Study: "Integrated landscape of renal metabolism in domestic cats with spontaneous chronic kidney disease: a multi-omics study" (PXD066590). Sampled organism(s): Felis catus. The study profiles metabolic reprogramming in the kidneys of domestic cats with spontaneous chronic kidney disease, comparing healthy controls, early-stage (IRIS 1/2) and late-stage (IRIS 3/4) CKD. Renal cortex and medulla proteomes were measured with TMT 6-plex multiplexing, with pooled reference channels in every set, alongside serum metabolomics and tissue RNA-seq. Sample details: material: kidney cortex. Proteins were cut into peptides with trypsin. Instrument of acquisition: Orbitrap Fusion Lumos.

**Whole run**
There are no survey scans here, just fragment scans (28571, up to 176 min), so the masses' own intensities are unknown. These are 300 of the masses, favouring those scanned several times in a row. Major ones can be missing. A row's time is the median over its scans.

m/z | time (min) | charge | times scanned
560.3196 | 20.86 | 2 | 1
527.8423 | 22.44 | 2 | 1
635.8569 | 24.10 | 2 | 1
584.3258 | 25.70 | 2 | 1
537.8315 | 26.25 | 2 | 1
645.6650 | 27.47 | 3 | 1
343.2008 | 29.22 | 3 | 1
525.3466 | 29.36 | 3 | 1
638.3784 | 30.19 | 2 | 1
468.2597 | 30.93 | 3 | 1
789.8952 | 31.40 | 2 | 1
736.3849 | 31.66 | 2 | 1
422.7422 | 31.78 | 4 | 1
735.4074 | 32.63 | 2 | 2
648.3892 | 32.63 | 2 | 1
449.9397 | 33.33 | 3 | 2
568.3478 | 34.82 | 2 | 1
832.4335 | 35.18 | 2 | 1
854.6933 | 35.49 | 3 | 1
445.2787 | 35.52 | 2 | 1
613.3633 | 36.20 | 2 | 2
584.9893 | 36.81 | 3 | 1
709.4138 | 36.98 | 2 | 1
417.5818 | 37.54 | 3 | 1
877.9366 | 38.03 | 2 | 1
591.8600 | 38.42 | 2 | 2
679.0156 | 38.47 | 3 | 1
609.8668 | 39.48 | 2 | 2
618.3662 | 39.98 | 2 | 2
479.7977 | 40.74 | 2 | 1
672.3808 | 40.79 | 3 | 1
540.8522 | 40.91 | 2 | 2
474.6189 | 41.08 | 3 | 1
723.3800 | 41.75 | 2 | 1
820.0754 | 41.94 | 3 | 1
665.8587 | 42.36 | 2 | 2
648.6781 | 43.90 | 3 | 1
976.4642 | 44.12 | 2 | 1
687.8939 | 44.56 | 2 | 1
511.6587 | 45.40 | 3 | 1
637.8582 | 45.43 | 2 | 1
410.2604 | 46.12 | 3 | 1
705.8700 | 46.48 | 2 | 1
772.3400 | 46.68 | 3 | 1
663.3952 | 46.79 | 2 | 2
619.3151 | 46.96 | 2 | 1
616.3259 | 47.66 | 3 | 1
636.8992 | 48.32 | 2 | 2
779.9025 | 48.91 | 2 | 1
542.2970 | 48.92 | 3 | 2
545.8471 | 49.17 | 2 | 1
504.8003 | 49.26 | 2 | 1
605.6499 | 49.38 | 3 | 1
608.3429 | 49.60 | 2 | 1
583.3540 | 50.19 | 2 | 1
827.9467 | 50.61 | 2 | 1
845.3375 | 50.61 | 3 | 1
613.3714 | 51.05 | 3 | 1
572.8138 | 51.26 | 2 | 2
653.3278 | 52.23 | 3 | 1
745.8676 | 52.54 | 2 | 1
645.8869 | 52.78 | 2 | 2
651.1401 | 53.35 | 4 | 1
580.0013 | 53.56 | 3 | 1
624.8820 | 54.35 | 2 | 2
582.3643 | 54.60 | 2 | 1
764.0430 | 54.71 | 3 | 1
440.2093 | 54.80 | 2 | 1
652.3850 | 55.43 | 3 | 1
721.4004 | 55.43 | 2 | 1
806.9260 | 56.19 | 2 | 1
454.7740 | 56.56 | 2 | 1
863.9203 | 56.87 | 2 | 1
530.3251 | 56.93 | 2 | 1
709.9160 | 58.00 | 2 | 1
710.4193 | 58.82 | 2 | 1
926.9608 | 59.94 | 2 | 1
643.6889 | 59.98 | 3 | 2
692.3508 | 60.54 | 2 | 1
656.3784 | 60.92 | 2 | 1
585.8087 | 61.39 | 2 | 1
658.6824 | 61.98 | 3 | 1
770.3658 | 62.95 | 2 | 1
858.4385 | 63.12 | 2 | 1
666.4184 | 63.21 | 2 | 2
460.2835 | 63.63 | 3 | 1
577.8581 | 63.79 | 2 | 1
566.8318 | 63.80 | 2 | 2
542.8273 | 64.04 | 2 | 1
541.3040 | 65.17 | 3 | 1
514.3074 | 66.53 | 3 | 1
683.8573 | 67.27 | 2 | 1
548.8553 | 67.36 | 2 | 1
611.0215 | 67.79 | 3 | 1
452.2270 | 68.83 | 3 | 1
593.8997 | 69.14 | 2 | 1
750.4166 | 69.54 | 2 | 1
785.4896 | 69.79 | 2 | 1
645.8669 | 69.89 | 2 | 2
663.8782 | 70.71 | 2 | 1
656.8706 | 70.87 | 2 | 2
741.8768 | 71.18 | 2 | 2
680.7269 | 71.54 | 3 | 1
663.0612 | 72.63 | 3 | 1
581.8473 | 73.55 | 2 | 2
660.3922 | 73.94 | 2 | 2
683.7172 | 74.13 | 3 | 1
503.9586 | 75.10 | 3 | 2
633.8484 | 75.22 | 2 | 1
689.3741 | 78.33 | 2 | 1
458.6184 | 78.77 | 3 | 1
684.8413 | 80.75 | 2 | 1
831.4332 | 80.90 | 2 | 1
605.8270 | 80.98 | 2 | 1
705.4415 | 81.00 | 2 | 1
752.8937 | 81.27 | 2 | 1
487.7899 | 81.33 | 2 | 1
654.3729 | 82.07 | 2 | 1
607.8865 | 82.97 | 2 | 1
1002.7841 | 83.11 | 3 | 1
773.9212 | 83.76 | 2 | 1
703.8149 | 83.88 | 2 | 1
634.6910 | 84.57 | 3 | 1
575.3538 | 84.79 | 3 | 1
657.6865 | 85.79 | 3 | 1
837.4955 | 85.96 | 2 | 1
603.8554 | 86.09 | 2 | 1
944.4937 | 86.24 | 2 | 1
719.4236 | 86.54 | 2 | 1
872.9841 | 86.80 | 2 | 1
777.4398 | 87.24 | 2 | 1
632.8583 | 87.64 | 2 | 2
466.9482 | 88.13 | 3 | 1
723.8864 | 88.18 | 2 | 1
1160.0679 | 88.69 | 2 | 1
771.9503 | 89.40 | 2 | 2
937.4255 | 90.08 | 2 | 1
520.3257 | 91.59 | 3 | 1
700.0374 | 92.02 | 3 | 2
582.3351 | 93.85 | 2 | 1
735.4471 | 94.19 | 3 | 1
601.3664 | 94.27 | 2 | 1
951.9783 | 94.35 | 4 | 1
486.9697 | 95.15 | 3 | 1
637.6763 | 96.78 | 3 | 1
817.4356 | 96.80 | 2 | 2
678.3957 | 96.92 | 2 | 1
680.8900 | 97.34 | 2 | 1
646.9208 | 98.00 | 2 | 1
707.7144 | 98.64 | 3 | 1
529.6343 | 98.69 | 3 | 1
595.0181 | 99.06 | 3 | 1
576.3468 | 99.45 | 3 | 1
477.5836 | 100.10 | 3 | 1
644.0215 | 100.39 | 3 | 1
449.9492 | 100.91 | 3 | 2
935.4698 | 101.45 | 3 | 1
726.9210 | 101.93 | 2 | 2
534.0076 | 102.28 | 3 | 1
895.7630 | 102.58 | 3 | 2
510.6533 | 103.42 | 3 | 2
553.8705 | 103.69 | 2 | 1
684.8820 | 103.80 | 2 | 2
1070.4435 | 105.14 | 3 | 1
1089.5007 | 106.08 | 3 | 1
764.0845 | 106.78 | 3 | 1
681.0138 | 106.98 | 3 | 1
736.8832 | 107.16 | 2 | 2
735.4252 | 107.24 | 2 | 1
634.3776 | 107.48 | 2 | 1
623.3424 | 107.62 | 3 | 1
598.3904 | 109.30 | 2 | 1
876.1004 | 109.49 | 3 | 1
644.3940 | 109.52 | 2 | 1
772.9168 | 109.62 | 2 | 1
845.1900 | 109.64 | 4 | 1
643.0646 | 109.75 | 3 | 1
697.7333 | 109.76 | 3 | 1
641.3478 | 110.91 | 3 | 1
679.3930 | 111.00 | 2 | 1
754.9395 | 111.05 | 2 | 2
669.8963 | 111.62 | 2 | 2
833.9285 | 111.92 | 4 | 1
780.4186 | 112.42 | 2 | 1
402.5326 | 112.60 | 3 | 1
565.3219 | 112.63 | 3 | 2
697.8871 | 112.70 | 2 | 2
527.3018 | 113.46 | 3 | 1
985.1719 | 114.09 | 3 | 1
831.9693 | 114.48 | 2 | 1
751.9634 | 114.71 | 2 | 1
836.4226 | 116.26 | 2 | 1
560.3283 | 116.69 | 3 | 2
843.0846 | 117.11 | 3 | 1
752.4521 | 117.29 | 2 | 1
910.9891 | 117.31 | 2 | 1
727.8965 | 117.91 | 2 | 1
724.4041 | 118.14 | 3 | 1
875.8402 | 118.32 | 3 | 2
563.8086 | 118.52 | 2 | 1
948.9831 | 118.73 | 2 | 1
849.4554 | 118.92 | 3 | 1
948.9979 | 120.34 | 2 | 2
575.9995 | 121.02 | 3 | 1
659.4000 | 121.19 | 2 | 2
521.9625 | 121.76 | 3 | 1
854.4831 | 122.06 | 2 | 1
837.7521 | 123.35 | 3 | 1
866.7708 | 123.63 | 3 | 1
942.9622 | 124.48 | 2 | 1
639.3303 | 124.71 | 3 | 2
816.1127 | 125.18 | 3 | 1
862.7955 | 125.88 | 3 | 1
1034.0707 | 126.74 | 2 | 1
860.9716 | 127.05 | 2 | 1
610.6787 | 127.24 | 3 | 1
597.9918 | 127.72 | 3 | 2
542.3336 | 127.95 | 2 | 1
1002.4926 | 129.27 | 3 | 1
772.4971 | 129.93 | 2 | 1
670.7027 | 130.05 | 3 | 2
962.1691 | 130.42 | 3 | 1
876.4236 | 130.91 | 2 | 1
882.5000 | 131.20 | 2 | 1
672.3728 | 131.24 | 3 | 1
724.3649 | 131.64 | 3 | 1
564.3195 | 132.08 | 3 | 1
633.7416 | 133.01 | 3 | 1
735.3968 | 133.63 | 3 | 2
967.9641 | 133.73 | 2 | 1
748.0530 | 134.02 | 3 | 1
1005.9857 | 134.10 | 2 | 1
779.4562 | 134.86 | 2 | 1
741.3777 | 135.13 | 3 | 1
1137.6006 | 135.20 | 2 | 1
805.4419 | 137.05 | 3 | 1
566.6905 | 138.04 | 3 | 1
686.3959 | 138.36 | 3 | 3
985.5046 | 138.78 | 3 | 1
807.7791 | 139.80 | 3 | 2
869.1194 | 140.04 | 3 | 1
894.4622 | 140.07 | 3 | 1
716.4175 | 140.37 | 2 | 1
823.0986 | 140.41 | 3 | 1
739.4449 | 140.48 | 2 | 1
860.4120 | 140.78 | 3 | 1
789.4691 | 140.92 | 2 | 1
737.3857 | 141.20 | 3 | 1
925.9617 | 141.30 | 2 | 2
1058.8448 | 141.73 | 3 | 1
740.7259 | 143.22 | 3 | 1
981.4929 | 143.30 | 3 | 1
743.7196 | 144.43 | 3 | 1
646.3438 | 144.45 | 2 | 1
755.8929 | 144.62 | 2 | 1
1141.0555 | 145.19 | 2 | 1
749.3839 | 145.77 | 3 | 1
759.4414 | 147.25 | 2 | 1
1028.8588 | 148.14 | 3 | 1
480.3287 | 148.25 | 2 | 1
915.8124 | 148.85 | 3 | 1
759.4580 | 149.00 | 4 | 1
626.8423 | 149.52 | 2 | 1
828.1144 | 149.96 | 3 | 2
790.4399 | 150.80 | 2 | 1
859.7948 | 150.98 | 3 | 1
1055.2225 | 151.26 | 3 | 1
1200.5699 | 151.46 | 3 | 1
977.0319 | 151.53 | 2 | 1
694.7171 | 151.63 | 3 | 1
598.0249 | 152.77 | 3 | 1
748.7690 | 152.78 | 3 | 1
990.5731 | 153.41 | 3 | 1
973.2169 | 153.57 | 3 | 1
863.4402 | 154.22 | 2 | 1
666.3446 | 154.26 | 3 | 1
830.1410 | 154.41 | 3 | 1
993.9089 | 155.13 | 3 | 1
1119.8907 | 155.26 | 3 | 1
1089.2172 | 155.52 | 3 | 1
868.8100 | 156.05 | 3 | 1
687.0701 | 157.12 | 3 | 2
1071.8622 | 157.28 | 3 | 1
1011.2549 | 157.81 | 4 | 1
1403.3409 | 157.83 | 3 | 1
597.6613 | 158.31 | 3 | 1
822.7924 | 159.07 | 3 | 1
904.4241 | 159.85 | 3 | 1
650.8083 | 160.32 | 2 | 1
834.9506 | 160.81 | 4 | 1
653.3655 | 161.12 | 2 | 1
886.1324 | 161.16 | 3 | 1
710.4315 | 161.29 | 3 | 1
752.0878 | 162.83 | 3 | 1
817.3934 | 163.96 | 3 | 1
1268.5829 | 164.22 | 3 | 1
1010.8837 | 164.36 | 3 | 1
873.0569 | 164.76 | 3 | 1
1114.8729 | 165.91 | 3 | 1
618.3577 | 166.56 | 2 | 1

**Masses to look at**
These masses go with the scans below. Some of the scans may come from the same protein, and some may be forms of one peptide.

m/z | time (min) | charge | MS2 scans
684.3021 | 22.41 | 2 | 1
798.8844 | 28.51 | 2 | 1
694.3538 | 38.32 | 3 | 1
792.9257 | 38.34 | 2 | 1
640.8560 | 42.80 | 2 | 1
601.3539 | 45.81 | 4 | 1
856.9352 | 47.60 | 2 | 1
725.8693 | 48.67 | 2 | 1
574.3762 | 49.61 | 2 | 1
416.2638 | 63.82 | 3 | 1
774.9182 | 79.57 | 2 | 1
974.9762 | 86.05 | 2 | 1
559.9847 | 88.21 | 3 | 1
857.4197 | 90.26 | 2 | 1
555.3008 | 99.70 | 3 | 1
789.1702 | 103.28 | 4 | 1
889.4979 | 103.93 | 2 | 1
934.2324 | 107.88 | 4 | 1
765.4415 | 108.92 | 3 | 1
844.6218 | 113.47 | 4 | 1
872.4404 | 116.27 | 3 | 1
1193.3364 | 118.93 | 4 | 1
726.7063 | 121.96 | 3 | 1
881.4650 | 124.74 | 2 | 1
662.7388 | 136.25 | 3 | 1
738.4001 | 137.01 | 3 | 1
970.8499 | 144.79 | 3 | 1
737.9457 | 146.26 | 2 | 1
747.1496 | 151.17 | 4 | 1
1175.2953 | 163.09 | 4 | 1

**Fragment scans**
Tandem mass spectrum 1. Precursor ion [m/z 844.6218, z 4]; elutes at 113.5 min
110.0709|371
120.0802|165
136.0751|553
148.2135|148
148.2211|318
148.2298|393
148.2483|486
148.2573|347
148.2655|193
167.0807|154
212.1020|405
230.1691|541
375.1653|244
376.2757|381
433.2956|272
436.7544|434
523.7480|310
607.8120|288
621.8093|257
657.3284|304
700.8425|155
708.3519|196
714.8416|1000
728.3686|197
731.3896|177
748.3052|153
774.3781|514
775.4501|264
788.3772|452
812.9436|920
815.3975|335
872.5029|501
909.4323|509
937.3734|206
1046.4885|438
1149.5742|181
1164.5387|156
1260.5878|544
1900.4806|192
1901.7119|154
Peak labels:
y5+: 657.3284
y6+: 728.3686
y7+: 815.3975
y11+: 1260.5878
b6+: 937.3734
imm F: 120.0802
imm Y: 136.0751
whole tag: 230.1691
ID: (+229.16)-DGPM(+15.99)C(+57.02)MVDNQGGAPNYYPNSFSAPQEQR
Estimated confidence: tentative, 40%
Lower-ranked matches: (+229.16)-DGPMC(+57.02)M(+15.99)VDNQGGAPNYYPNSFSAPQEQR - speculative, 15%; something else - tentative, 45%
The peaks do not settle the modification site.
From: Catalase (CAT, A0ABI7Z787), if the peptide is right

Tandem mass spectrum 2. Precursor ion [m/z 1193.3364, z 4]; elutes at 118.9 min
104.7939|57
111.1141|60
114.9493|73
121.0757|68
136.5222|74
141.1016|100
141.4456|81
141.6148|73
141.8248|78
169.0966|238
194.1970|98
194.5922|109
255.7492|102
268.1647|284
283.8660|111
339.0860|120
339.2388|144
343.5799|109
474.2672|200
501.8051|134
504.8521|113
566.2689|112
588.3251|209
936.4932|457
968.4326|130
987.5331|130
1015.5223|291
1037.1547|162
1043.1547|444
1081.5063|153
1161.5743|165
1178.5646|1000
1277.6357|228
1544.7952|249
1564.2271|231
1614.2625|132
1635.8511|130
Peak labels:
y4+: 474.2672
y8+: 968.4326
y9+: 1081.5063
y10+: 1178.5646
y11+: 1277.6357
y14+: 1544.7952
b3+: 588.3251
b5++: 501.8051
b13++: 936.4932
b15++: 1015.5223
b25++: 1564.2271
b25+++: 1043.1547
internal-PA-CO: 141.1016
internal-PA: 169.0966
internal-VPA: 268.1647
ID: (+229.16)-RSDGK(+229.16)PEQATVEDTGPPEVNEDDSDVPAVVPLSEYDAVER
Estimated confidence: good, 90%
From: A kinase-anchoring proteins AKAP-5 and AKAP-12 calmodulin (CaM)-binding domain-containing protein (AKAP12, A0ABI7Y1Y1)

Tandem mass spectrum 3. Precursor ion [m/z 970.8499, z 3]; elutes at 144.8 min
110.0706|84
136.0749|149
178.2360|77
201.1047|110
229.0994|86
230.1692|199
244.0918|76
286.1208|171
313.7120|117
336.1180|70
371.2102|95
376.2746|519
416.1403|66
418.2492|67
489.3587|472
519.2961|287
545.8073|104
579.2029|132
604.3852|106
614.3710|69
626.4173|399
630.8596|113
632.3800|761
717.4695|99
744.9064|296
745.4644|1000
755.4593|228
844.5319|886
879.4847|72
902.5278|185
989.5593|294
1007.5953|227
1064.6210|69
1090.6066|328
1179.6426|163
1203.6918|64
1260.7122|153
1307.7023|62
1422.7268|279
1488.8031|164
Peak labels:
y1+: 376.2746
y2+: 489.3587
y3+: 626.4173
y3++: 313.7120
y4+: 755.4593
y5+: 902.5278
y6+: 989.5593
y7+: 1090.6066
y7++: 545.8073
y8+: 1203.6918
y9+: 1260.7122
y9++: 630.8596
y11+: 1488.8031
y11++: 744.9064
b2+: 418.2492
b3+: 519.2961
b4+: 632.3800
b5+: 745.4644
b6+: 844.5319
b7+: 1007.5953
b8+: 1064.6210
b9+: 1179.6426
b10+: 1307.7023
b11+: 1422.7268
b4-H2O+: 614.3710
a4+: 604.3852
a5+: 717.4695
internal-PM-CO: 201.1047
internal-PM: 229.0994
internal-DQ: 244.0918
internal-PMG: 286.1208
internal-YGD: 336.1180
internal-GDQD: 416.1403
imm H: 110.0706
imm Y: 136.0749
whole tag: 230.1692
ID: (+229.16)-TSTLIVYGDQDPMGLTSFEHLK(+229.16)
Estimated confidence: firm, 99%
From: Putative protein-lysine deacylase ABHD14B (ABHD14B, A0ABI8A1N4)

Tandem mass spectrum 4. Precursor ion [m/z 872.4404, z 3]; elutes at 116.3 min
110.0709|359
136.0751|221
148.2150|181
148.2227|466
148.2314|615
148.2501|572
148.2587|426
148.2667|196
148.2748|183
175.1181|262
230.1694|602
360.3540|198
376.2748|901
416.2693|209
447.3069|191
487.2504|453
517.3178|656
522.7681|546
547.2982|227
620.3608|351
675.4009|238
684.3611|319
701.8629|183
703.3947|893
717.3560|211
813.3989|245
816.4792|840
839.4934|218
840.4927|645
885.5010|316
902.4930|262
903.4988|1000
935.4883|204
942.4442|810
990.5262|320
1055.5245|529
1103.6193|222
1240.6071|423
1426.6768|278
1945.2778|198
Peak labels:
y1+: 175.1181
y4+: 547.2982
y5+: 684.3611
y6+: 813.3989
y7+: 942.4442
y8+: 1055.5245
y10+: 1240.6071
y12+: 1426.6768
b2+: 416.2693
b3+: 517.3178
b4+: 703.3947
b5+: 816.4792
b6+: 903.4988
b6-H2O+: 885.5010
a4+: 675.4009
imm H: 110.0709
whole tag: 230.1694
ID: (+229.16)-SVTWISAGSADAGQLEEHC(+57.02)LVR
Estimated confidence: firm, 99%
From: FIST C-domain domain-containing protein (UBE2Q2, A0ABI7YB17)

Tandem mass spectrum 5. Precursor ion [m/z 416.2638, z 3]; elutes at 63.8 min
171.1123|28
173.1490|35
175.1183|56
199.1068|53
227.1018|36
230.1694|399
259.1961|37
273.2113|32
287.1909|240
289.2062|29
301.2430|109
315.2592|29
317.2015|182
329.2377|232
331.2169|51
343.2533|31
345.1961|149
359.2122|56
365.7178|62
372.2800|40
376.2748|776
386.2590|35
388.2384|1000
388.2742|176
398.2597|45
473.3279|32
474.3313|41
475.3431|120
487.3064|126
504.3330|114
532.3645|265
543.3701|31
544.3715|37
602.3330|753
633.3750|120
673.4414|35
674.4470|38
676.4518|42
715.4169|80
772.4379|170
Peak labels:
y1+: 376.2748
y2+: 475.3431
y3+: 532.3645
b1+: 329.2377
b3+: 487.3064
b4+: 602.3330
b5+: 715.4169
b6+: 772.4379
b2-H2O+: 398.2597
a1+: 301.2430
a2+: 388.2742
internal-LG: 171.1123
whole tag: 230.1694
ID: (+229.16)-VSADLGVK(+229.16)
Estimated confidence: firm, 99%
From: Sepiapterin reductase (SPR, A0ABI7XKL8)

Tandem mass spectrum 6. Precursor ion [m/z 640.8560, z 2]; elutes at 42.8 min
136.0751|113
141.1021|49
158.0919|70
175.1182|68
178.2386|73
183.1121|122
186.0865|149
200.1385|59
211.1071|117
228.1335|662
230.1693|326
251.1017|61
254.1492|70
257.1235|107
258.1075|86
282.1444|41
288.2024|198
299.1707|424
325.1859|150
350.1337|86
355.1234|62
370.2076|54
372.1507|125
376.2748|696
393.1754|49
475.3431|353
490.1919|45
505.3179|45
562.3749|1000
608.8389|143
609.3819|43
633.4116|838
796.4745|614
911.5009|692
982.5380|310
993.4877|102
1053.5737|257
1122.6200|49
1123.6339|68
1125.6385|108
Peak labels:
y1+: 376.2748
y2+: 475.3431
y3+: 562.3749
y4+: 633.4116
y5+: 796.4745
y6+: 911.5009
y7+: 982.5380
y8+: 1053.5737
b2+: 228.1335
b3+: 299.1707
b4+: 370.2076
b2-NH3+: 211.1071
b3-NH3+: 282.1444
a2+: 200.1385
internal-NA-CO: 158.0919
internal-NA: 186.0865
internal-NAA: 257.1235
internal-AAD: 258.1075
internal-ADY: 350.1337
internal-NAAD: 372.1507
imm Y: 136.0751
whole tag: 230.1693
ID: INAADYASVK(+229.16)
Estimated confidence: firm, 99%
From: Putative protein-lysine deacylase ABHD14B (ABHD14B, A0ABI8A1N4)

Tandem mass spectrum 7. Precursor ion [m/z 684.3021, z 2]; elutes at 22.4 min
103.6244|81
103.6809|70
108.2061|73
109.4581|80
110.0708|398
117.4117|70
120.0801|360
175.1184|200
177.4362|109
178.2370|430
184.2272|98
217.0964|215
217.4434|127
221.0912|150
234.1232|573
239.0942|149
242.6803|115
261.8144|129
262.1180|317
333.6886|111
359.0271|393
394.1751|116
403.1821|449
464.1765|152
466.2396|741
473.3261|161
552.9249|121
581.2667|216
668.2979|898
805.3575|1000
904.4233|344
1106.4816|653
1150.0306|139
Peak labels:
y1+: 175.1184
y4+: 466.2396
y5+: 581.2667
y6+: 668.2979
y7+: 805.3575
y7++: 403.1821
y8+: 904.4233
y10+: 1106.4816
b2+: 262.1180
b4+: 464.1765
b7++: 394.1751
a2+: 234.1232
internal-YG: 221.0912
imm H: 110.0708
imm F: 120.0801
ID: NFSDVHSDYGAR
Estimated confidence: firm, 99%
From: Catalase (CAT, A0ABI7Z787)

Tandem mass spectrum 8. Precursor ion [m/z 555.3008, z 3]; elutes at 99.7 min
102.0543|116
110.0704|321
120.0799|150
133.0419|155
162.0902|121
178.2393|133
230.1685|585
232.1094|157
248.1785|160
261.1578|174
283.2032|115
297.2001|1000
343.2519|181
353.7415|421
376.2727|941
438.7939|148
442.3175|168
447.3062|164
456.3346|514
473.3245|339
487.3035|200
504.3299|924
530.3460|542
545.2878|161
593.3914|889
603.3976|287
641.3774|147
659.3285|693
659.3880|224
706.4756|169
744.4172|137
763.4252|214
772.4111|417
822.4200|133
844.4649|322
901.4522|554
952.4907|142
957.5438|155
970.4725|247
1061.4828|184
Peak labels:
y1+: 376.2727
y2+: 504.3299
y3+: 603.3976
y4+: 763.4252
b2+: 545.2878
b3+: 659.3285
b4+: 772.4111
b5+: 901.4522
b6+: 1061.4828
y2-NH3+: 487.3035
a4+: 744.4172
imm E: 102.0543
imm C(cam): 133.0419
whole tag: 230.1685
ID: (+229.16)-WENLEC(+57.02)VQK(+229.16)
Estimated confidence: firm, 99%
From: Mannose receptor C-type 1 (MRC1, A0ABI7XE34)

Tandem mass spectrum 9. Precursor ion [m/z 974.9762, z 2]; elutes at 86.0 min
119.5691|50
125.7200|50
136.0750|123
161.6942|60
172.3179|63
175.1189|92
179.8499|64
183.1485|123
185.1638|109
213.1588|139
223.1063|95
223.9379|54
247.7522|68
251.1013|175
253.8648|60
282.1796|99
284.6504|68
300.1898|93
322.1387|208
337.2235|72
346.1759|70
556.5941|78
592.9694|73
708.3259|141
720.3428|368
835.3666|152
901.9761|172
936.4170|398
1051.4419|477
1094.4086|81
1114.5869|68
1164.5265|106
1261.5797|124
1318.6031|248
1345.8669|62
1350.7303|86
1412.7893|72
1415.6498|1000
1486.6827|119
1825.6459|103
Peak labels:
y1+: 175.1189
y6+: 720.3428
y7+: 835.3666
y8+: 936.4170
y9+: 1051.4419
y10+: 1164.5265
y11+: 1261.5797
y12+: 1318.6031
y13+: 1415.6498
y13++: 708.3259
y14+: 1486.6827
b2+: 213.1588
b3+: 300.1898
b11+: 1114.5869
b3-H2O+: 282.1796
a2+: 185.1638
internal-SY-CO: 223.1063
internal-SY: 251.1013
internal-SYA: 322.1387
imm Y: 136.0750
ID: VLSYAPGPLDTDMQQSAR
Estimated confidence: firm, 99%
From: Sepiapterin reductase (SPR, A0ABI7XKL8)

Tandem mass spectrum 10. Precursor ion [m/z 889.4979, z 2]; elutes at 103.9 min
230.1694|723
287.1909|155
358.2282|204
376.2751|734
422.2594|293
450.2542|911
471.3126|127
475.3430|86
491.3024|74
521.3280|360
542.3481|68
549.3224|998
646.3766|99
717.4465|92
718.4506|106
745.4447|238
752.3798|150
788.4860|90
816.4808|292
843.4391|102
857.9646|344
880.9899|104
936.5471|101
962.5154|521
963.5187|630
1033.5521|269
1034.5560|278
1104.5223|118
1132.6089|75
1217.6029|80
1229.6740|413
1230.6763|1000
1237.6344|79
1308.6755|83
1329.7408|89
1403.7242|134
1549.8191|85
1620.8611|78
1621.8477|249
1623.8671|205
Peak labels:
y1+: 376.2751
y2+: 491.3024
y4+: 752.3798
y6+: 962.5154
y7+: 1033.5521
y9+: 1229.6740
b1+: 287.1909
b2+: 450.2542
b3+: 549.3224
b4+: 646.3766
b5+: 745.4447
b6+: 816.4808
a2+: 422.2594
a3+: 521.3280
a5+: 717.4465
a6+: 788.4860
p-NH3++: 880.9899
whole tag: 230.1694
y6+ iso1: 963.5187
y7+ iso1: 1034.5560
ID: (+229.16)-GYVPVAPIC(+57.02)TDK(+229.16)
Estimated confidence: firm, 99%
From: Putative protein-lysine deacylase ABHD14B (ABHD14B, A0ABI8A1N4)

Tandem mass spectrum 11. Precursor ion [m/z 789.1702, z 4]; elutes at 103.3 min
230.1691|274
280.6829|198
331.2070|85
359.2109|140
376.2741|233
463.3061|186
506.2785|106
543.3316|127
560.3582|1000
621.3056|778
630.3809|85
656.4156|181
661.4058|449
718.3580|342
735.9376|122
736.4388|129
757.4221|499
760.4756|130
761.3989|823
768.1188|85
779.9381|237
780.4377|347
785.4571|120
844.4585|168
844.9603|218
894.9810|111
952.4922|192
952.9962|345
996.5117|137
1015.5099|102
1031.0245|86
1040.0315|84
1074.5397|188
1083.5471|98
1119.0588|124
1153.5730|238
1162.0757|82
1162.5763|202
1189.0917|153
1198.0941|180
Peak labels:
y1+: 376.2741
y2+: 463.3061
y3+: 560.3582
y3++: 280.6829
y4+: 661.4058
y4++: 331.2070
y5+: 760.4756
b3+: 543.3316
b4+: 656.4156
b5+: 785.4571
b7+: 1015.5099
b10++: 779.9381
b11++: 844.4585
b12++: 894.9810
b13++: 952.4922
b18++: 1162.0757
b18-NH3++: 1153.5730
b19-NH3++: 1189.0917
whole tag: 230.1691
b10++ iso1: 780.4377
b11++ iso1: 844.9603
b13++ iso1: 952.9962
b18++ iso1: 1162.5763
ID: (+229.16)-LEAIEDDSVK(+229.16)ETDSSSASAVTPSK(+229.16)
Estimated confidence: firm, 98%
From: Ubiquitin carboxyl-terminal hydrolase (USP14, A0ABI7WMJ3)

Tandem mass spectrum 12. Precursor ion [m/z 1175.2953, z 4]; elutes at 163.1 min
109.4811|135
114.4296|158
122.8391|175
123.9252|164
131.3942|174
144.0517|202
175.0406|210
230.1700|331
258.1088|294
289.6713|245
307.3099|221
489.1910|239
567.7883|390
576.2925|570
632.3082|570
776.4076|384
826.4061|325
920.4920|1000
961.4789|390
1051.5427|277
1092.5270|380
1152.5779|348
Peak labels:
y4+: 576.2925
y6+: 776.4076
y8+: 961.4789
y9+: 1092.5270
b6+: 920.4920
b7+: 1051.5427
b8+: 1152.5779
internal-EQ: 258.1088
whole tag: 230.1700
ID: (+229.16)-TVFVEDMTEEQLASAMELPC(+57.02)GLTN(+0.98)LGNTC(+57.02)YMNATVQC(+57.02)IR as its M+1 isotope
Estimated confidence: speculative, 30%
Lower-ranked matches: (+229.16)-TVFVEDMTEEQLASAMELPC(+57.02)GLTNLGN(+0.98)TC(+57.02)YMNATVQC(+57.02)IR as its M+1 isotope - speculative, 25%; something else - tentative, 45%
From: Ubiquitin carboxyl-terminal hydrolase (USP14, A0ABI7WMJ3), if the peptide is right

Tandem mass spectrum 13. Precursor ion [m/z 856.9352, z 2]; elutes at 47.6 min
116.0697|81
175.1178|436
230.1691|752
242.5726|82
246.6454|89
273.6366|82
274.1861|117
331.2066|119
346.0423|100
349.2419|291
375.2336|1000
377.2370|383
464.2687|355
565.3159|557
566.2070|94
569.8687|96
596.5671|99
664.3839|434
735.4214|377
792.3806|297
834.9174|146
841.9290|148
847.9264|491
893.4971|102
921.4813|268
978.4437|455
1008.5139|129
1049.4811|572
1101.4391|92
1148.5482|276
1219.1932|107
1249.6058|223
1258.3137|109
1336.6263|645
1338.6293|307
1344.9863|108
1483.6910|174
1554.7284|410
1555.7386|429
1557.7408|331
Peak labels:
y1+: 175.1178
y2+: 274.1861
y3+: 375.2336
y8+: 792.3806
y10+: 978.4437
y11+: 1049.4811
y12+: 1148.5482
y13+: 1249.6058
y14+: 1336.6263
b1+: 377.2370
b2+: 464.2687
b3+: 565.3159
b4+: 664.3839
b5+: 735.4214
b7+: 921.4813
b8+: 1008.5139
b12+: 1338.6293
a1+: 349.2419
p-H2O++: 847.9264
whole tag: 230.1691
ID: (+229.16)-FSTVAGESGSADTVR
Estimated confidence: firm, 99%
From: Catalase (CAT, A0ABI7Z787)

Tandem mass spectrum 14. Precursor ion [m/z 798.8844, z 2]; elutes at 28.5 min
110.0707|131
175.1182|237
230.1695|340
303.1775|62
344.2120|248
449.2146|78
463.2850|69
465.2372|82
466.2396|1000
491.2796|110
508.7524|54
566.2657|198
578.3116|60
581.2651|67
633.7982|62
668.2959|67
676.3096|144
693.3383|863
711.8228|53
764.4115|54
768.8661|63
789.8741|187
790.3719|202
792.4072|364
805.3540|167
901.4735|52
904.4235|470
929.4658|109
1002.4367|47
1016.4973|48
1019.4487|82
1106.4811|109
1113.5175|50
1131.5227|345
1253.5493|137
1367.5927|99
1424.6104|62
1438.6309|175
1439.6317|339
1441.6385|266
Compared with scan 7, this peptide measures about 229.16 Da heavier. Shared peaks include that scan's y1+, y4+, y5+, y6+, y7+, y8+ and y10+. Shifted by that mass, divided by the ion's charge: scan 7's b2+ to 491.2796, b4+ to 693.3383, b7++ to 508.7524.
Peak labels:
y1+: 175.1182
y3+: 303.1775
y4+: 466.2396
y5+: 581.2651
y6+: 668.2959
y7+: 805.3540
y8+: 904.4235
y9+: 1019.4487
y10+: 1106.4811
y11+: 1253.5493
b1+: 344.2120
b2+: 491.2796
b3+: 578.3116
b4+: 693.3383
b5+: 792.4072
b6+: 929.4658
b6++: 465.2372
b7+: 1016.4973
b7++: 508.7524
b8+: 1131.5227
b8++: 566.2657
b10++: 676.3096
b11++: 711.8228
y4-NH3+: 449.2146
b8-H2O+: 1113.5175
a2+: 463.2850
a5+: 764.4115
a6+: 901.4735
p-H2O++: 789.8741
p-NH3++: 790.3719
imm H: 110.0707
whole tag: 230.1695
ID: (+229.16)-NFSDVHSDYGAR
Estimated confidence: firm, 99%
From: Catalase (CAT, A0ABI7Z787)

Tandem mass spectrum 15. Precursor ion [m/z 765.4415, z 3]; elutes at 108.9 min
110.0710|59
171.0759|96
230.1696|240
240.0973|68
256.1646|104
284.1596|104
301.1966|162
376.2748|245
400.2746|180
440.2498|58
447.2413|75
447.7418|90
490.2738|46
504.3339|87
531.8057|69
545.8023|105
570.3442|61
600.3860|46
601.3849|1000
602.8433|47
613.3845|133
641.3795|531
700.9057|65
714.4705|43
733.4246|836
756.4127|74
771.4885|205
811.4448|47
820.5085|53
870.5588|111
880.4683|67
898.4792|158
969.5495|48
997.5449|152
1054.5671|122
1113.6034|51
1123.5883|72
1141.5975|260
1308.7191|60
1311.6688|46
Peak labels:
y1+: 376.2748
y2+: 504.3339
y3+: 601.3849
y3++: 301.1966
y4+: 714.4705
y5+: 771.4885
y6+: 870.5588
b2+: 400.2746
b4+: 570.3442
b5+: 641.3795
b7+: 811.4448
b8+: 898.4792
b9+: 997.5449
b10+: 1054.5671
b11+: 1141.5975
b13+: 1311.6688
y13-H2O++: 733.4246
b8-H2O+: 880.4683
b11-H2O+: 1123.5883
a5+: 613.3845
a9+: 969.5495
a11+: 1113.6034
internal-P(+15.99)G: 171.0759
internal-LP(+15.99)G: 284.1596
internal-P(+15.99)GIVG: 440.2498
whole tag: 230.1696
ID: (+229.16)-GLP(+15.99)GAP(+15.99)GSVGSP(+15.99)GIVGIPQK(+229.16)
Estimated confidence: fair, 75%
Lower-ranked matches: something else - speculative, 25%
From: Collagen IV NC1 domain-containing protein (COL4A2, A0ABI7WGK8), if the peptide is right

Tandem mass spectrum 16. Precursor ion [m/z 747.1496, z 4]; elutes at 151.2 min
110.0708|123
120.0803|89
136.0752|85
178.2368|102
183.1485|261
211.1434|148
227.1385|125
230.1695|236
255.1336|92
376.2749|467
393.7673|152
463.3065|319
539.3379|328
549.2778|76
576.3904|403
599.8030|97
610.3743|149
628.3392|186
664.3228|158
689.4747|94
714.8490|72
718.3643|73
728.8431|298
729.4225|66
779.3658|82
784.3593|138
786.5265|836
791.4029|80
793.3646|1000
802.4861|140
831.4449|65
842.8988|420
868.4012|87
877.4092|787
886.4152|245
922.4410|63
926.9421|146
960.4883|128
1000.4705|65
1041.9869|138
Peak labels:
y1+: 376.2749
y2+: 463.3065
y3+: 576.3904
y4+: 689.4747
y5+: 786.5265
y5++: 393.7673
b4+: 718.3643
b5+: 831.4449
b6+: 960.4883
b7++: 549.2778
b8++: 599.8030
b9++: 664.3228
b10++: 728.8431
b11++: 793.3646
b12++: 842.8988
b13++: 886.4152
b15++: 1000.4705
b11-H2O++: 784.3593
b13-H2O++: 877.4092
b14-H2O++: 926.9421
b16-H2O++: 1041.9869
internal-PI-CO: 183.1485
internal-PI: 211.1434
imm H: 110.0708
whole tag: 230.1695
ID: (+229.16)-MEEVLEHTEEEVSVETVPILSK(+229.16)
Estimated confidence: firm, 99%
From: A kinase-anchoring proteins AKAP-5 and AKAP-12 calmodulin (CaM)-binding domain-containing protein (AKAP12, A0ABI7Y1Y1)

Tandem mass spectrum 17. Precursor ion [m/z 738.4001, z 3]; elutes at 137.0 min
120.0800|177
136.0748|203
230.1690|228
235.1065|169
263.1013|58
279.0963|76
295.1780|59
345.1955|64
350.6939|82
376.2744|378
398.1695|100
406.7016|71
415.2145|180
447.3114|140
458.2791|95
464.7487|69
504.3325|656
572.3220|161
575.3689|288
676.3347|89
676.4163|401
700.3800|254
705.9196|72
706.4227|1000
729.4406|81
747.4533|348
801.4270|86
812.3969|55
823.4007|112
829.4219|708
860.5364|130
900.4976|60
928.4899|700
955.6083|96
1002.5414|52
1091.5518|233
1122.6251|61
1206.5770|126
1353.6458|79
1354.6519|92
Peak labels: nothing assigned
ID: none found

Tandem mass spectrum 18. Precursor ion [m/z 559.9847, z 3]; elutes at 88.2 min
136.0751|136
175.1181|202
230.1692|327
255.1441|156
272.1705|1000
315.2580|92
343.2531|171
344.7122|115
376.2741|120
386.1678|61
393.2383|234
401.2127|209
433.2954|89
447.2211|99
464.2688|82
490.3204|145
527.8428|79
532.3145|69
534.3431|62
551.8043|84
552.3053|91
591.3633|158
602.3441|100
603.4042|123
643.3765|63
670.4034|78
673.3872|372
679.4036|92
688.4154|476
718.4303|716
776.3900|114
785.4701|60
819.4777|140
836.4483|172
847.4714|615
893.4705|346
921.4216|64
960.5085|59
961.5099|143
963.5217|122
Peak labels:
y1+: 376.2741
y2+: 433.2954
y3+: 534.3431
y4+: 591.3633
y5+: 688.4154
y5++: 344.7122
y6+: 785.4701
y6++: 393.2383
b2+: 447.2211
b4+: 673.3872
b5+: 836.4483
b6+: 893.4705
y5-H2O+: 670.4034
a3+: 532.3145
imm Y: 136.0751
whole tag: 230.1692
ID: (+229.16)-GC(+57.02)LLYGPPGTGK(+229.16)
Estimated confidence: firm, 99%
From: AAA+ ATPase domain-containing protein (PSMC6, A0ABI7WRC7)
Likely also present: (+229.16)-LFIDEPR, charge 2, m/z 559.82; its peaks: y1+ 175.1181, y2+ 272.1705, y3+ 401.2127, b2+ 490.3204, b3+ 603.4042, b4+ 718.4303, y6+ 776.3900, b5+ 847.4714

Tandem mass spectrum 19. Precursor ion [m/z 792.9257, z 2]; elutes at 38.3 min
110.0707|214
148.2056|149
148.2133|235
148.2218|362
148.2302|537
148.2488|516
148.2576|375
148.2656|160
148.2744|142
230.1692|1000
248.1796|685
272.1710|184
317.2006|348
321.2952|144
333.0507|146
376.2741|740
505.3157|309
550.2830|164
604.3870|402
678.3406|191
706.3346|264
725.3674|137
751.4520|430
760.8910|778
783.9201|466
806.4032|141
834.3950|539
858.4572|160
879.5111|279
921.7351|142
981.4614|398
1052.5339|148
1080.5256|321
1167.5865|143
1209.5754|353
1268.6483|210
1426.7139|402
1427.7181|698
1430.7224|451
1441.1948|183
Peak labels:
y1+: 376.2741
y2+: 505.3157
y3+: 604.3870
y4+: 751.4520
y5+: 879.5111
y8+: 1268.6483
b1+: 317.2006
b4+: 706.3346
b5+: 834.3950
b6+: 981.4614
b7+: 1080.5256
b8+: 1209.5754
a3+: 550.2830
a4+: 678.3406
a5+: 806.4032
a7+: 1052.5339
p-H2O++: 783.9201
whole tag: 230.1692
ID: (+229.16)-STC(+57.02)QQFVEK(+229.16)
Estimated confidence: firm, 99%
From: Small ribosomal subunit protein mS23 (MRPS23, A0ABI7ZQP7)

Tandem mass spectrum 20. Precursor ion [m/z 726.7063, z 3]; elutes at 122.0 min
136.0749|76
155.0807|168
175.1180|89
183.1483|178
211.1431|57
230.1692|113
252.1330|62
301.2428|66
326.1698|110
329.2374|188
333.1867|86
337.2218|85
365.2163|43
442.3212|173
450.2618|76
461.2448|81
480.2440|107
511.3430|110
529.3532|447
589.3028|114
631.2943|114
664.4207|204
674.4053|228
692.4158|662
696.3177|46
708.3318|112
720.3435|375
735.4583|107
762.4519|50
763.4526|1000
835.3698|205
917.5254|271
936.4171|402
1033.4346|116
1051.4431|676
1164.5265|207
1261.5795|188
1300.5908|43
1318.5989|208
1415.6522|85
Relative to scan 9, the neutral mass is about 229.16 Da heavier. The peaks in common include scan 9's y7+, y8+, y9+, y10+, y11+, y12+, y13+ and y13++. Moved by the same mass: scan 9's b2+ to 442.3212, b3+ to 529.3532.
Peak labels:
y1+: 175.1180
y3+: 333.1867
y4+: 461.2448
y5+: 589.3028
y6+: 720.3435
y7+: 835.3698
y8+: 936.4171
y9+: 1051.4431
y10+: 1164.5265
y11+: 1261.5795
y11++: 631.2943
y12+: 1318.5989
y13+: 1415.6522
y13++: 708.3318
b1+: 329.2374
b2+: 442.3212
b3+: 529.3532
b4+: 692.4158
b5+: 763.4526
b7+: 917.5254
y9-H2O+: 1033.4346
y12-H2O+: 1300.5908
b3-H2O+: 511.3430
b4-H2O+: 674.4053
a1+: 301.2428
a4+: 664.4207
a5+: 735.4583
internal-PG: 155.0807
internal-PL-CO: 183.1483
internal-PL: 211.1431
internal-PGP: 252.1330
internal-PLD: 326.1698
internal-PGPL: 365.2163
internal-PGPLD: 480.2440
imm Y: 136.0749
whole tag: 230.1692
ID: (+229.16)-VLSYAPGPLDTDMQQSAR
Estimated confidence: firm, 99%
From: Sepiapterin reductase (SPR, A0ABI7XKL8)

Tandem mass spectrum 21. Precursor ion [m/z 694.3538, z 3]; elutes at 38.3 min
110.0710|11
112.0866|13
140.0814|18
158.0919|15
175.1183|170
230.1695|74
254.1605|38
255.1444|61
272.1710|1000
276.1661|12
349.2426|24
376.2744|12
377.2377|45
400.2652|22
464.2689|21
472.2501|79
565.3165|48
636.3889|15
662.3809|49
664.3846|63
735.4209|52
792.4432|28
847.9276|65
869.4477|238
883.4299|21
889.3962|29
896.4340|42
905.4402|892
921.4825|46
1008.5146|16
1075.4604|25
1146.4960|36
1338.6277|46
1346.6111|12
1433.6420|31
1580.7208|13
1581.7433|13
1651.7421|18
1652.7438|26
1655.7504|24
Relative to scan 13, this peptide measures about 368.18 Da heavier. Recurring here: that scan's b2+, b3+, b4+, b5+, b7+, b8+, b12+ and y1+.
Peak labels:
y1+: 175.1183
y2+: 272.1710
b1+: 377.2377
b2+: 464.2689
b3+: 565.3165
b4+: 664.3846
b5+: 735.4209
b6+: 792.4432
b7+: 921.4825
b8+: 1008.5146
b12+: 1338.6277
b15++: 847.9276
b16++: 905.4402
y1-NH3+: 158.0919
y2-H2O+: 254.1605
y2-NH3+: 255.1444
b16-H2O++: 896.4340
a1+: 349.2426
a4+: 636.3889
internal-DTVR: 472.2501
imm R-NH3: 112.0866
whole tag: 230.1695
ID: (+229.16)-FSTVAGESGSADTVRDPR
Estimated confidence: firm, 99%
From: Catalase (CAT, A0ABI7Z787)

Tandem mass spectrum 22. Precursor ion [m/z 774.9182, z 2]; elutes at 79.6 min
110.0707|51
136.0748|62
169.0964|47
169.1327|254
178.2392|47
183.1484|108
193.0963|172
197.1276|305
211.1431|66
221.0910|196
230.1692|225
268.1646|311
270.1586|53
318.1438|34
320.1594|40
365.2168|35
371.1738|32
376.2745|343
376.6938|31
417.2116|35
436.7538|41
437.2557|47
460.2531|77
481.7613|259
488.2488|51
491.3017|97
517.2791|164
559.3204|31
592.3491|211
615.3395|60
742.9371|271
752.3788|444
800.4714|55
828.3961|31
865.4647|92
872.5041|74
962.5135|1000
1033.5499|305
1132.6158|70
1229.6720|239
Compared with scan 10, the neutral mass is about 229.16 Da lighter. Shared peaks include that scan's y1+, y2+, y4+, y6+, y7+ and y9+. Shifted by that mass: that scan's b2+ to 221.0910, b3+ to 320.1594, b4+ to 417.2116.
Peak labels:
y1+: 376.2745
y2+: 491.3017
y3+: 592.3491
y4+: 752.3788
y5+: 865.4647
y6+: 962.5135
y6++: 481.7613
y7+: 1033.5499
y7++: 517.2791
y8+: 1132.6158
y9+: 1229.6720
y9++: 615.3395
b2+: 221.0910
b3+: 320.1594
b4+: 417.2116
a2+: 193.0963
internal-AP: 169.0964
internal-VP-CO: 169.1327
internal-PI-CO: 183.1484
internal-VP: 197.1276
internal-PI: 211.1431
internal-PVA: 268.1646
internal-PVAP: 365.2168
internal-PIC(+57.02): 371.1738
imm Y: 136.0748
whole tag: 230.1692
ID: GYVPVAPIC(+57.02)TDK(+229.16)
Estimated confidence: firm, 99%
From: Putative protein-lysine deacylase ABHD14B (ABHD14B, A0ABI8A1N4)

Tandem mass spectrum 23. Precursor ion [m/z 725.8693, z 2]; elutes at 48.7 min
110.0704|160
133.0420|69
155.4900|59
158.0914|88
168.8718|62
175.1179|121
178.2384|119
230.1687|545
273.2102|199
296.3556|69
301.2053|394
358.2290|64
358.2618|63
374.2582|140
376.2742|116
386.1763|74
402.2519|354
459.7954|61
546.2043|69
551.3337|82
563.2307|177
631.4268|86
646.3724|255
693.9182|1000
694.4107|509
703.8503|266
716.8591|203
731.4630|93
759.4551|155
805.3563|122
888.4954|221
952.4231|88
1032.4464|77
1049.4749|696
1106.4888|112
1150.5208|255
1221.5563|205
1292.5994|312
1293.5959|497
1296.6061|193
Peak labels:
y1+: 175.1179
y5+: 563.2307
y7+: 805.3563
y8+: 952.4231
y9+: 1049.4749
y10+: 1150.5208
b1+: 301.2053
b2+: 402.2519
b4+: 646.3724
b5+: 759.4551
b6+: 888.4954
y1-NH3+: 158.0914
y4-NH3+: 386.1763
y5-NH3+: 546.2043
y9-NH3+: 1032.4464
a1+: 273.2102
a2+: 374.2582
a5+: 731.4630
p-H2O++: 716.8591
imm C(cam): 133.0420
whole tag: 230.1687
ID: (+229.16)-ATPFIEC(+57.02)NGGR
Estimated confidence: firm, 99%
From: Collagen IV NC1 domain-containing protein (COL4A2, A0ABI7WGK8)

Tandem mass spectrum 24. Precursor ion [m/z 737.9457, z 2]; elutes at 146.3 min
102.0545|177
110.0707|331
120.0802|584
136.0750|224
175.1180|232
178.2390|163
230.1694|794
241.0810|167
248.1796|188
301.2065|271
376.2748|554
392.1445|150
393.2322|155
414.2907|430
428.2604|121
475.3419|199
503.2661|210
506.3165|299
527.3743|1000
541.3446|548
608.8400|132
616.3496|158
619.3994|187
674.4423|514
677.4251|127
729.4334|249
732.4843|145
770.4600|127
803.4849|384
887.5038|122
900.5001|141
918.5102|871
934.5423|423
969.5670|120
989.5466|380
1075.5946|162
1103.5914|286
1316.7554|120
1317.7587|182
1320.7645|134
Peak labels:
y1+: 175.1180
y4+: 428.2604
y5+: 541.3446
y9+: 969.5670
b1+: 393.2322
b2+: 506.3165
b3+: 619.3994
b4+: 732.4843
b6+: 934.5423
p-NH3++: 729.4334
imm Y: 136.0750
whole tag: 230.1694
ID: (+229.16)-YLLLSDLPGVR
Estimated confidence: firm, 99%
From: Mitochondrial ATP synthase regulatory component factor B (DMAC2L, A0ABI7WN93)

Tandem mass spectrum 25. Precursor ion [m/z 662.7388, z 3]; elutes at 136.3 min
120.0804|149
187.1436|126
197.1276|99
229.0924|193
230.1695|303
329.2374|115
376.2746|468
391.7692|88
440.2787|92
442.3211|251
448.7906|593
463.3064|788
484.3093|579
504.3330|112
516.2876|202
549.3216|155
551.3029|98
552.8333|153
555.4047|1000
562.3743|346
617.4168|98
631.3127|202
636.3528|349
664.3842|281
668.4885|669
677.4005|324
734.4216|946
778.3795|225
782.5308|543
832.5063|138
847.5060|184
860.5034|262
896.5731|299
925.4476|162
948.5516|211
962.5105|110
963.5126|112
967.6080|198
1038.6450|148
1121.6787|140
Peak labels:
y1+: 376.2746
y2+: 463.3064
y3+: 562.3743
y4+: 677.4005
y5+: 734.4216
y6+: 847.5060
y7+: 948.5516
b1+: 329.2374
b2+: 442.3211
b3+: 555.4047
b4+: 668.4885
b5+: 782.5308
b6+: 896.5731
b7+: 967.6080
b8+: 1038.6450
b9-H2O+: 1121.6787
internal-NN: 229.0924
whole tag: 230.1695
ID: (+229.16)-VLLINNAATLGDVSK(+229.16)
Estimated confidence: firm, 99%
From: Sepiapterin reductase (SPR, A0ABI7XKL8)

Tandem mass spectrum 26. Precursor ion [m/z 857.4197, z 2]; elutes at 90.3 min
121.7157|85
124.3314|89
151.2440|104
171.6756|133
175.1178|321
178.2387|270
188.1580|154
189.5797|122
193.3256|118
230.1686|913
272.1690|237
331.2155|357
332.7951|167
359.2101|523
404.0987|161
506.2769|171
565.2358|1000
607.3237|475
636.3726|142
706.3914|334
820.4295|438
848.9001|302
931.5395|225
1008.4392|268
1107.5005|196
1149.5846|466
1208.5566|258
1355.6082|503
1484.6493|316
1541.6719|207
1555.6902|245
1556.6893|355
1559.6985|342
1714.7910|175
Peak labels:
y1+: 175.1178
y4+: 565.2358
y8+: 1008.4392
y9+: 1107.5005
y10+: 1208.5566
y11+: 1355.6082
b1+: 359.2101
b2+: 506.2769
b3+: 607.3237
b4+: 706.3914
b5+: 820.4295
b8+: 1149.5846
a1+: 331.2155
p-NH3++: 848.9001
whole tag: 230.1686
ID: (+229.16)-EFTVNITDTC(+57.02)ER
Estimated confidence: firm, 99%
From: DnaJ heat shock protein family (Hsp40) member A3 (DNAJA3, A0ABI7WH61)

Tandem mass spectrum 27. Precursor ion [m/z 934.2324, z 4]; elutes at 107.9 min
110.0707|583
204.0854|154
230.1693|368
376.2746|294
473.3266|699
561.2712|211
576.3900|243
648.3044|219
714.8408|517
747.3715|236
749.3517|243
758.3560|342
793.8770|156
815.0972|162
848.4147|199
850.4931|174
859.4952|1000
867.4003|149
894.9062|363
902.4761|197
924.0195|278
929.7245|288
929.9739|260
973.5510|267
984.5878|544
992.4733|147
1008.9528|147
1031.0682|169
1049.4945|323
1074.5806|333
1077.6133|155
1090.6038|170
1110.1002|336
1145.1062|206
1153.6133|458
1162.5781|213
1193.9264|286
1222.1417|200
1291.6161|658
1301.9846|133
Peak labels:
y1+: 376.2746
y3+: 576.3900
y7+: 1077.6133
y11++: 859.4952
y12++: 924.0195
y13++: 973.5510
y14++: 1031.0682
y15++: 1074.5806
y16++: 1110.1002
y17++: 1153.6133
y18++: 1222.1417
y18+++: 815.0972
b3+: 561.2712
b4+: 648.3044
b5+: 747.3715
b6+: 848.4147
b8+: 992.4733
b9+: 1049.4945
b10+: 1162.5781
b11+: 1291.6161
b12++: 714.8408
b13++: 758.3560
b14++: 793.8770
b16++: 894.9062
b18++: 1008.9528
y11-H2O++: 850.4931
y17-NH3++: 1145.1062
b13-H2O++: 749.3517
p-H2O++++: 929.7245
p-NH3++++: 929.9739
imm H: 110.0707
whole tag: 230.1693
ID: (+229.16)-SEDSVTGSGLEHSASDVEPGK(+229.16)EESWVSIK(+229.16)
Estimated confidence: firm, 99%
From: A kinase-anchoring proteins AKAP-5 and AKAP-12 calmodulin (CaM)-binding domain-containing protein (AKAP12, A0ABI7Y1Y1)

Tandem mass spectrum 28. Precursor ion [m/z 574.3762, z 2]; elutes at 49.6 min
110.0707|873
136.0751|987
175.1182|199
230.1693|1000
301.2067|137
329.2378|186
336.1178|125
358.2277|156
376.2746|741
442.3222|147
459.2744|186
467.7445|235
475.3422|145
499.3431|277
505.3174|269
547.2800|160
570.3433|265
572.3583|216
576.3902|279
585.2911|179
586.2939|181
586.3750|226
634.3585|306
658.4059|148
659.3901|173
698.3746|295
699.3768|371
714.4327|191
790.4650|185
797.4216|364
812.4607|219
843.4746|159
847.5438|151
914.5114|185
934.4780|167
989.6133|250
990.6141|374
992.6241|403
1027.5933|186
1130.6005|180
Peak labels:
y1+: 376.2746
y3+: 576.3902
y6+: 847.5438
b1+: 301.2067
b3+: 459.2744
b4+: 572.3583
b5+: 659.3901
whole tag: 230.1693
ID: (+229.16)-ASAISIK(+229.16)
Estimated confidence: good, 95%
From: PEST proteolytic signal-containing nuclear protein (PCNP, A0ABI7X0G9)
Likely also present: (+229.16)-VLGSQEALHPVHYEEK(+229.16), charge 4, m/z 574.32; its peaks: b2+ 442.3222, b3+ 499.3431, y2+ 505.3174, b4+ 586.3750, y3+ 634.3585, b5+ 714.4327, y4+ 797.4216, b6+ 843.4746, b7+ 914.5114, y5+ 934.4780, b8+ 1027.5933, y7+ 1130.6005

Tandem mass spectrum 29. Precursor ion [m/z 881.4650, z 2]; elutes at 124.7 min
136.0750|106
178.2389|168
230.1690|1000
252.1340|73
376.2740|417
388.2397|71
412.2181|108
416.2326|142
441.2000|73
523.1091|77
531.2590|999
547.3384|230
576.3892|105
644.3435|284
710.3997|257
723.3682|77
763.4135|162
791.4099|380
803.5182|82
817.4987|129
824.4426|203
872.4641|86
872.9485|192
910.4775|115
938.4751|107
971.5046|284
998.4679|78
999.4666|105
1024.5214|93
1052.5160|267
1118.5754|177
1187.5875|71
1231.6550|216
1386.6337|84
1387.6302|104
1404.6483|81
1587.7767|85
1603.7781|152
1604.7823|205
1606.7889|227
Peak labels:
y1+: 376.2740
y3+: 547.3384
y4+: 710.3997
y5+: 824.4426
y6+: 971.5046
y7+: 1118.5754
y8+: 1231.6550
b2+: 416.2326
b3+: 531.2590
b4+: 644.3435
b5+: 791.4099
b6+: 938.4751
b7+: 1052.5160
b10+: 1386.6337
a2+: 388.2397
a5+: 763.4135
a6+: 910.4775
a7+: 1024.5214
p-H2O++: 872.4641
p-NH3++: 872.9485
imm Y: 136.0750
whole tag: 230.1690
b10+ iso1: 1387.6302
ID: (+229.16)-GEDLFFNYGNK(+229.16)
Estimated confidence: firm, 99%
From: Mannose receptor C-type 1 (MRC1, A0ABI7XE34)

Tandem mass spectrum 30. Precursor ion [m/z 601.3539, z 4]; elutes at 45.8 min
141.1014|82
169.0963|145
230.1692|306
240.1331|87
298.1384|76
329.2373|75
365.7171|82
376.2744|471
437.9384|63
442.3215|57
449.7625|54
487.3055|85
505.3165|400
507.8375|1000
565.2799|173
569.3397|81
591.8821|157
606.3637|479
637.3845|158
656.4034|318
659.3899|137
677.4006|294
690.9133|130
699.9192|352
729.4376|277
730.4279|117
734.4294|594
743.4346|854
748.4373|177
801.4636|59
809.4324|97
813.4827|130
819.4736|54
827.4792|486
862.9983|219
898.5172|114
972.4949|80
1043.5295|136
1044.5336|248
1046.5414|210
Peak labels:
y1+: 376.2744
y2+: 505.3165
y3+: 606.3637
y4+: 677.4006
y5+: 748.4373
y6+: 819.4736
b1+: 329.2373
b2+: 442.3215
b6++: 507.8375
b8++: 591.8821
b9++: 656.4034
b10++: 699.9192
b11++: 743.4346
b13++: 827.4792
b14++: 862.9983
b15++: 898.5172
y2-H2O+: 487.3055
y4-H2O+: 659.3899
y5-H2O+: 730.4279
y5-H2O++: 365.7171
y6-H2O+: 801.4636
y7-H2O++: 449.7625
b10-H2O++: 690.9133
b11-H2O++: 734.4294
internal-PA-CO: 141.1014
internal-PA: 169.0963
internal-PAA: 240.1331
internal-PAE: 298.1384
whole tag: 230.1692
ID: (+229.16)-VLASGK(+229.16)PAESSPAAATEK(+229.16) as its M+1 isotope
Estimated confidence: firm, 99%
From: NADH dehydrogenase [ubiquinone] 1 alpha subcomplex subunit 7 (A0ABI8ASG2)

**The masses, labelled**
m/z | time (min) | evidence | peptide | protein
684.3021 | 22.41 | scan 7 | NFSDVHSDYGAR | CAT
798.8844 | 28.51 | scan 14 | (+229.16)-NFSDVHSDYGAR | CAT
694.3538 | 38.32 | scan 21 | (+229.16)-FSTVAGESGSADTVRDPR | CAT
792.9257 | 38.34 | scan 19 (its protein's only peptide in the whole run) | (+229.16)-STC(+57.02)QQFVEK(+229.16) | MRPS23 (rests on one peptide)
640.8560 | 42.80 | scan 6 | INAADYASVK(+229.16) | ABHD14B
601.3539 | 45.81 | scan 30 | (+229.16)-VLASGK(+229.16)PAESSPAAATEK(+229.16) as its M+1 isotope | NADH dehydrogenase [ubiquinone] 1 alpha subcomplex subunit 7 (A0ABI8ASG2)
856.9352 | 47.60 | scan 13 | (+229.16)-FSTVAGESGSADTVR | CAT
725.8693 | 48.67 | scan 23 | (+229.16)-ATPFIEC(+57.02)NGGR | COL4A2
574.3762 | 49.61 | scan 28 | (+229.16)-ASAISIK(+229.16) | PCNP
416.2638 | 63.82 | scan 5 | (+229.16)-VSADLGVK(+229.16) | SPR
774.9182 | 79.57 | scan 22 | GYVPVAPIC(+57.02)TDK(+229.16) | ABHD14B
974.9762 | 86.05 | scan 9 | VLSYAPGPLDTDMQQSAR | SPR
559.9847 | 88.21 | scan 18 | (+229.16)-GC(+57.02)LLYGPPGTGK(+229.16) | PSMC6
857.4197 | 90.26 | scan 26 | (+229.16)-EFTVNITDTC(+57.02)ER | DNAJA3
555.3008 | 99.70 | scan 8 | (+229.16)-WENLEC(+57.02)VQK(+229.16) | MRC1
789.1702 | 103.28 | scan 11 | (+229.16)-LEAIEDDSVK(+229.16)ETDSSSASAVTPSK(+229.16) | USP14
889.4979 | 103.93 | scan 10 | (+229.16)-GYVPVAPIC(+57.02)TDK(+229.16) | ABHD14B
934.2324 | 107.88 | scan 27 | (+229.16)-SEDSVTGSGLEHSASDVEPGK(+229.16)EESWVSIK(+229.16) | AKAP12
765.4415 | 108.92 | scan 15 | (+229.16)-GLP(+15.99)GAP(+15.99)GSVGSP(+15.99)GIVGIPQK(+229.16) (uncertain) | COL4A2, if the peptide is right
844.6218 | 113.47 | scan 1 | (+229.16)-DGPM(+15.99)C(+57.02)MVDNQGGAPNYYPNSFSAPQEQR (only a guess) | CAT, if the peptide is right
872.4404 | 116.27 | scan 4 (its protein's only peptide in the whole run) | (+229.16)-SVTWISAGSADAGQLEEHC(+57.02)LVR | UBE2Q2 (rests on one peptide)
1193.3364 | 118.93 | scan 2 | (+229.16)-RSDGK(+229.16)PEQATVEDTGPPEVNEDDSDVPAVVPLSEYDAVER | AKAP12
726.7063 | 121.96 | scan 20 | (+229.16)-VLSYAPGPLDTDMQQSAR | SPR
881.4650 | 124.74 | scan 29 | (+229.16)-GEDLFFNYGNK(+229.16) | MRC1
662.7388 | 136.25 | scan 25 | (+229.16)-VLLINNAATLGDVSK(+229.16) | SPR
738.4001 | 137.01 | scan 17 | unassigned | -
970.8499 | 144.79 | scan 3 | (+229.16)-TSTLIVYGDQDPMGLTSFEHLK(+229.16) | ABHD14B
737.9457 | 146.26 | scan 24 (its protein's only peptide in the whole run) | (+229.16)-YLLLSDLPGVR | DMAC2L (rests on one peptide)
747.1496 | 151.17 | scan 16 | (+229.16)-MEEVLEHTEEEVSVETVPILSK(+229.16) | AKAP12
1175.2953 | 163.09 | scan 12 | (+229.16)-TVFVEDMTEEQLASAMELPC(+57.02)GLTN(+0.98)LGNTC(+57.02)YMNATVQC(+57.02)IR as its M+1 isotope (only a guess) | USP14, if the peptide is right

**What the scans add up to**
- Scans 2, 16 and 27: 3 peptides of A kinase-anchoring proteins AKAP-5 and AKAP-12 calmodulin (CaM)-binding domain-containing protein (AKAP12, A0ABI7Y1Y1). These scans cover residues 674-702, 712-751 and 1137-1158 of its 1675 residues.
- Scans 3, 6, 10 and 22: 3 peptides of Putative protein-lysine deacylase ABHD14B (ABHD14B, A0ABI8A1N4). These scans cover residues 130-173 of its 196 residues.
- Scans 5, 9, 20 and 25: 3 peptides of Sepiapterin reductase (SPR, A0ABI7XKL8). These scans cover residues 72-79, 101-115 and 199-216 of its 267 residues.
- Scans 7, 13, 14 and 21: 3 peptides of Catalase (CAT, A0ABI7Z787). These scans cover residues 163-180 and 531-542 of its 577 residues. Scan 1 may belong here too.
- Scans 8 and 29: 2 peptides of Mannose receptor C-type 1 (MRC1, A0ABI7XE34). These scans cover residues 112-122 and 327-335 of its 1455 residues.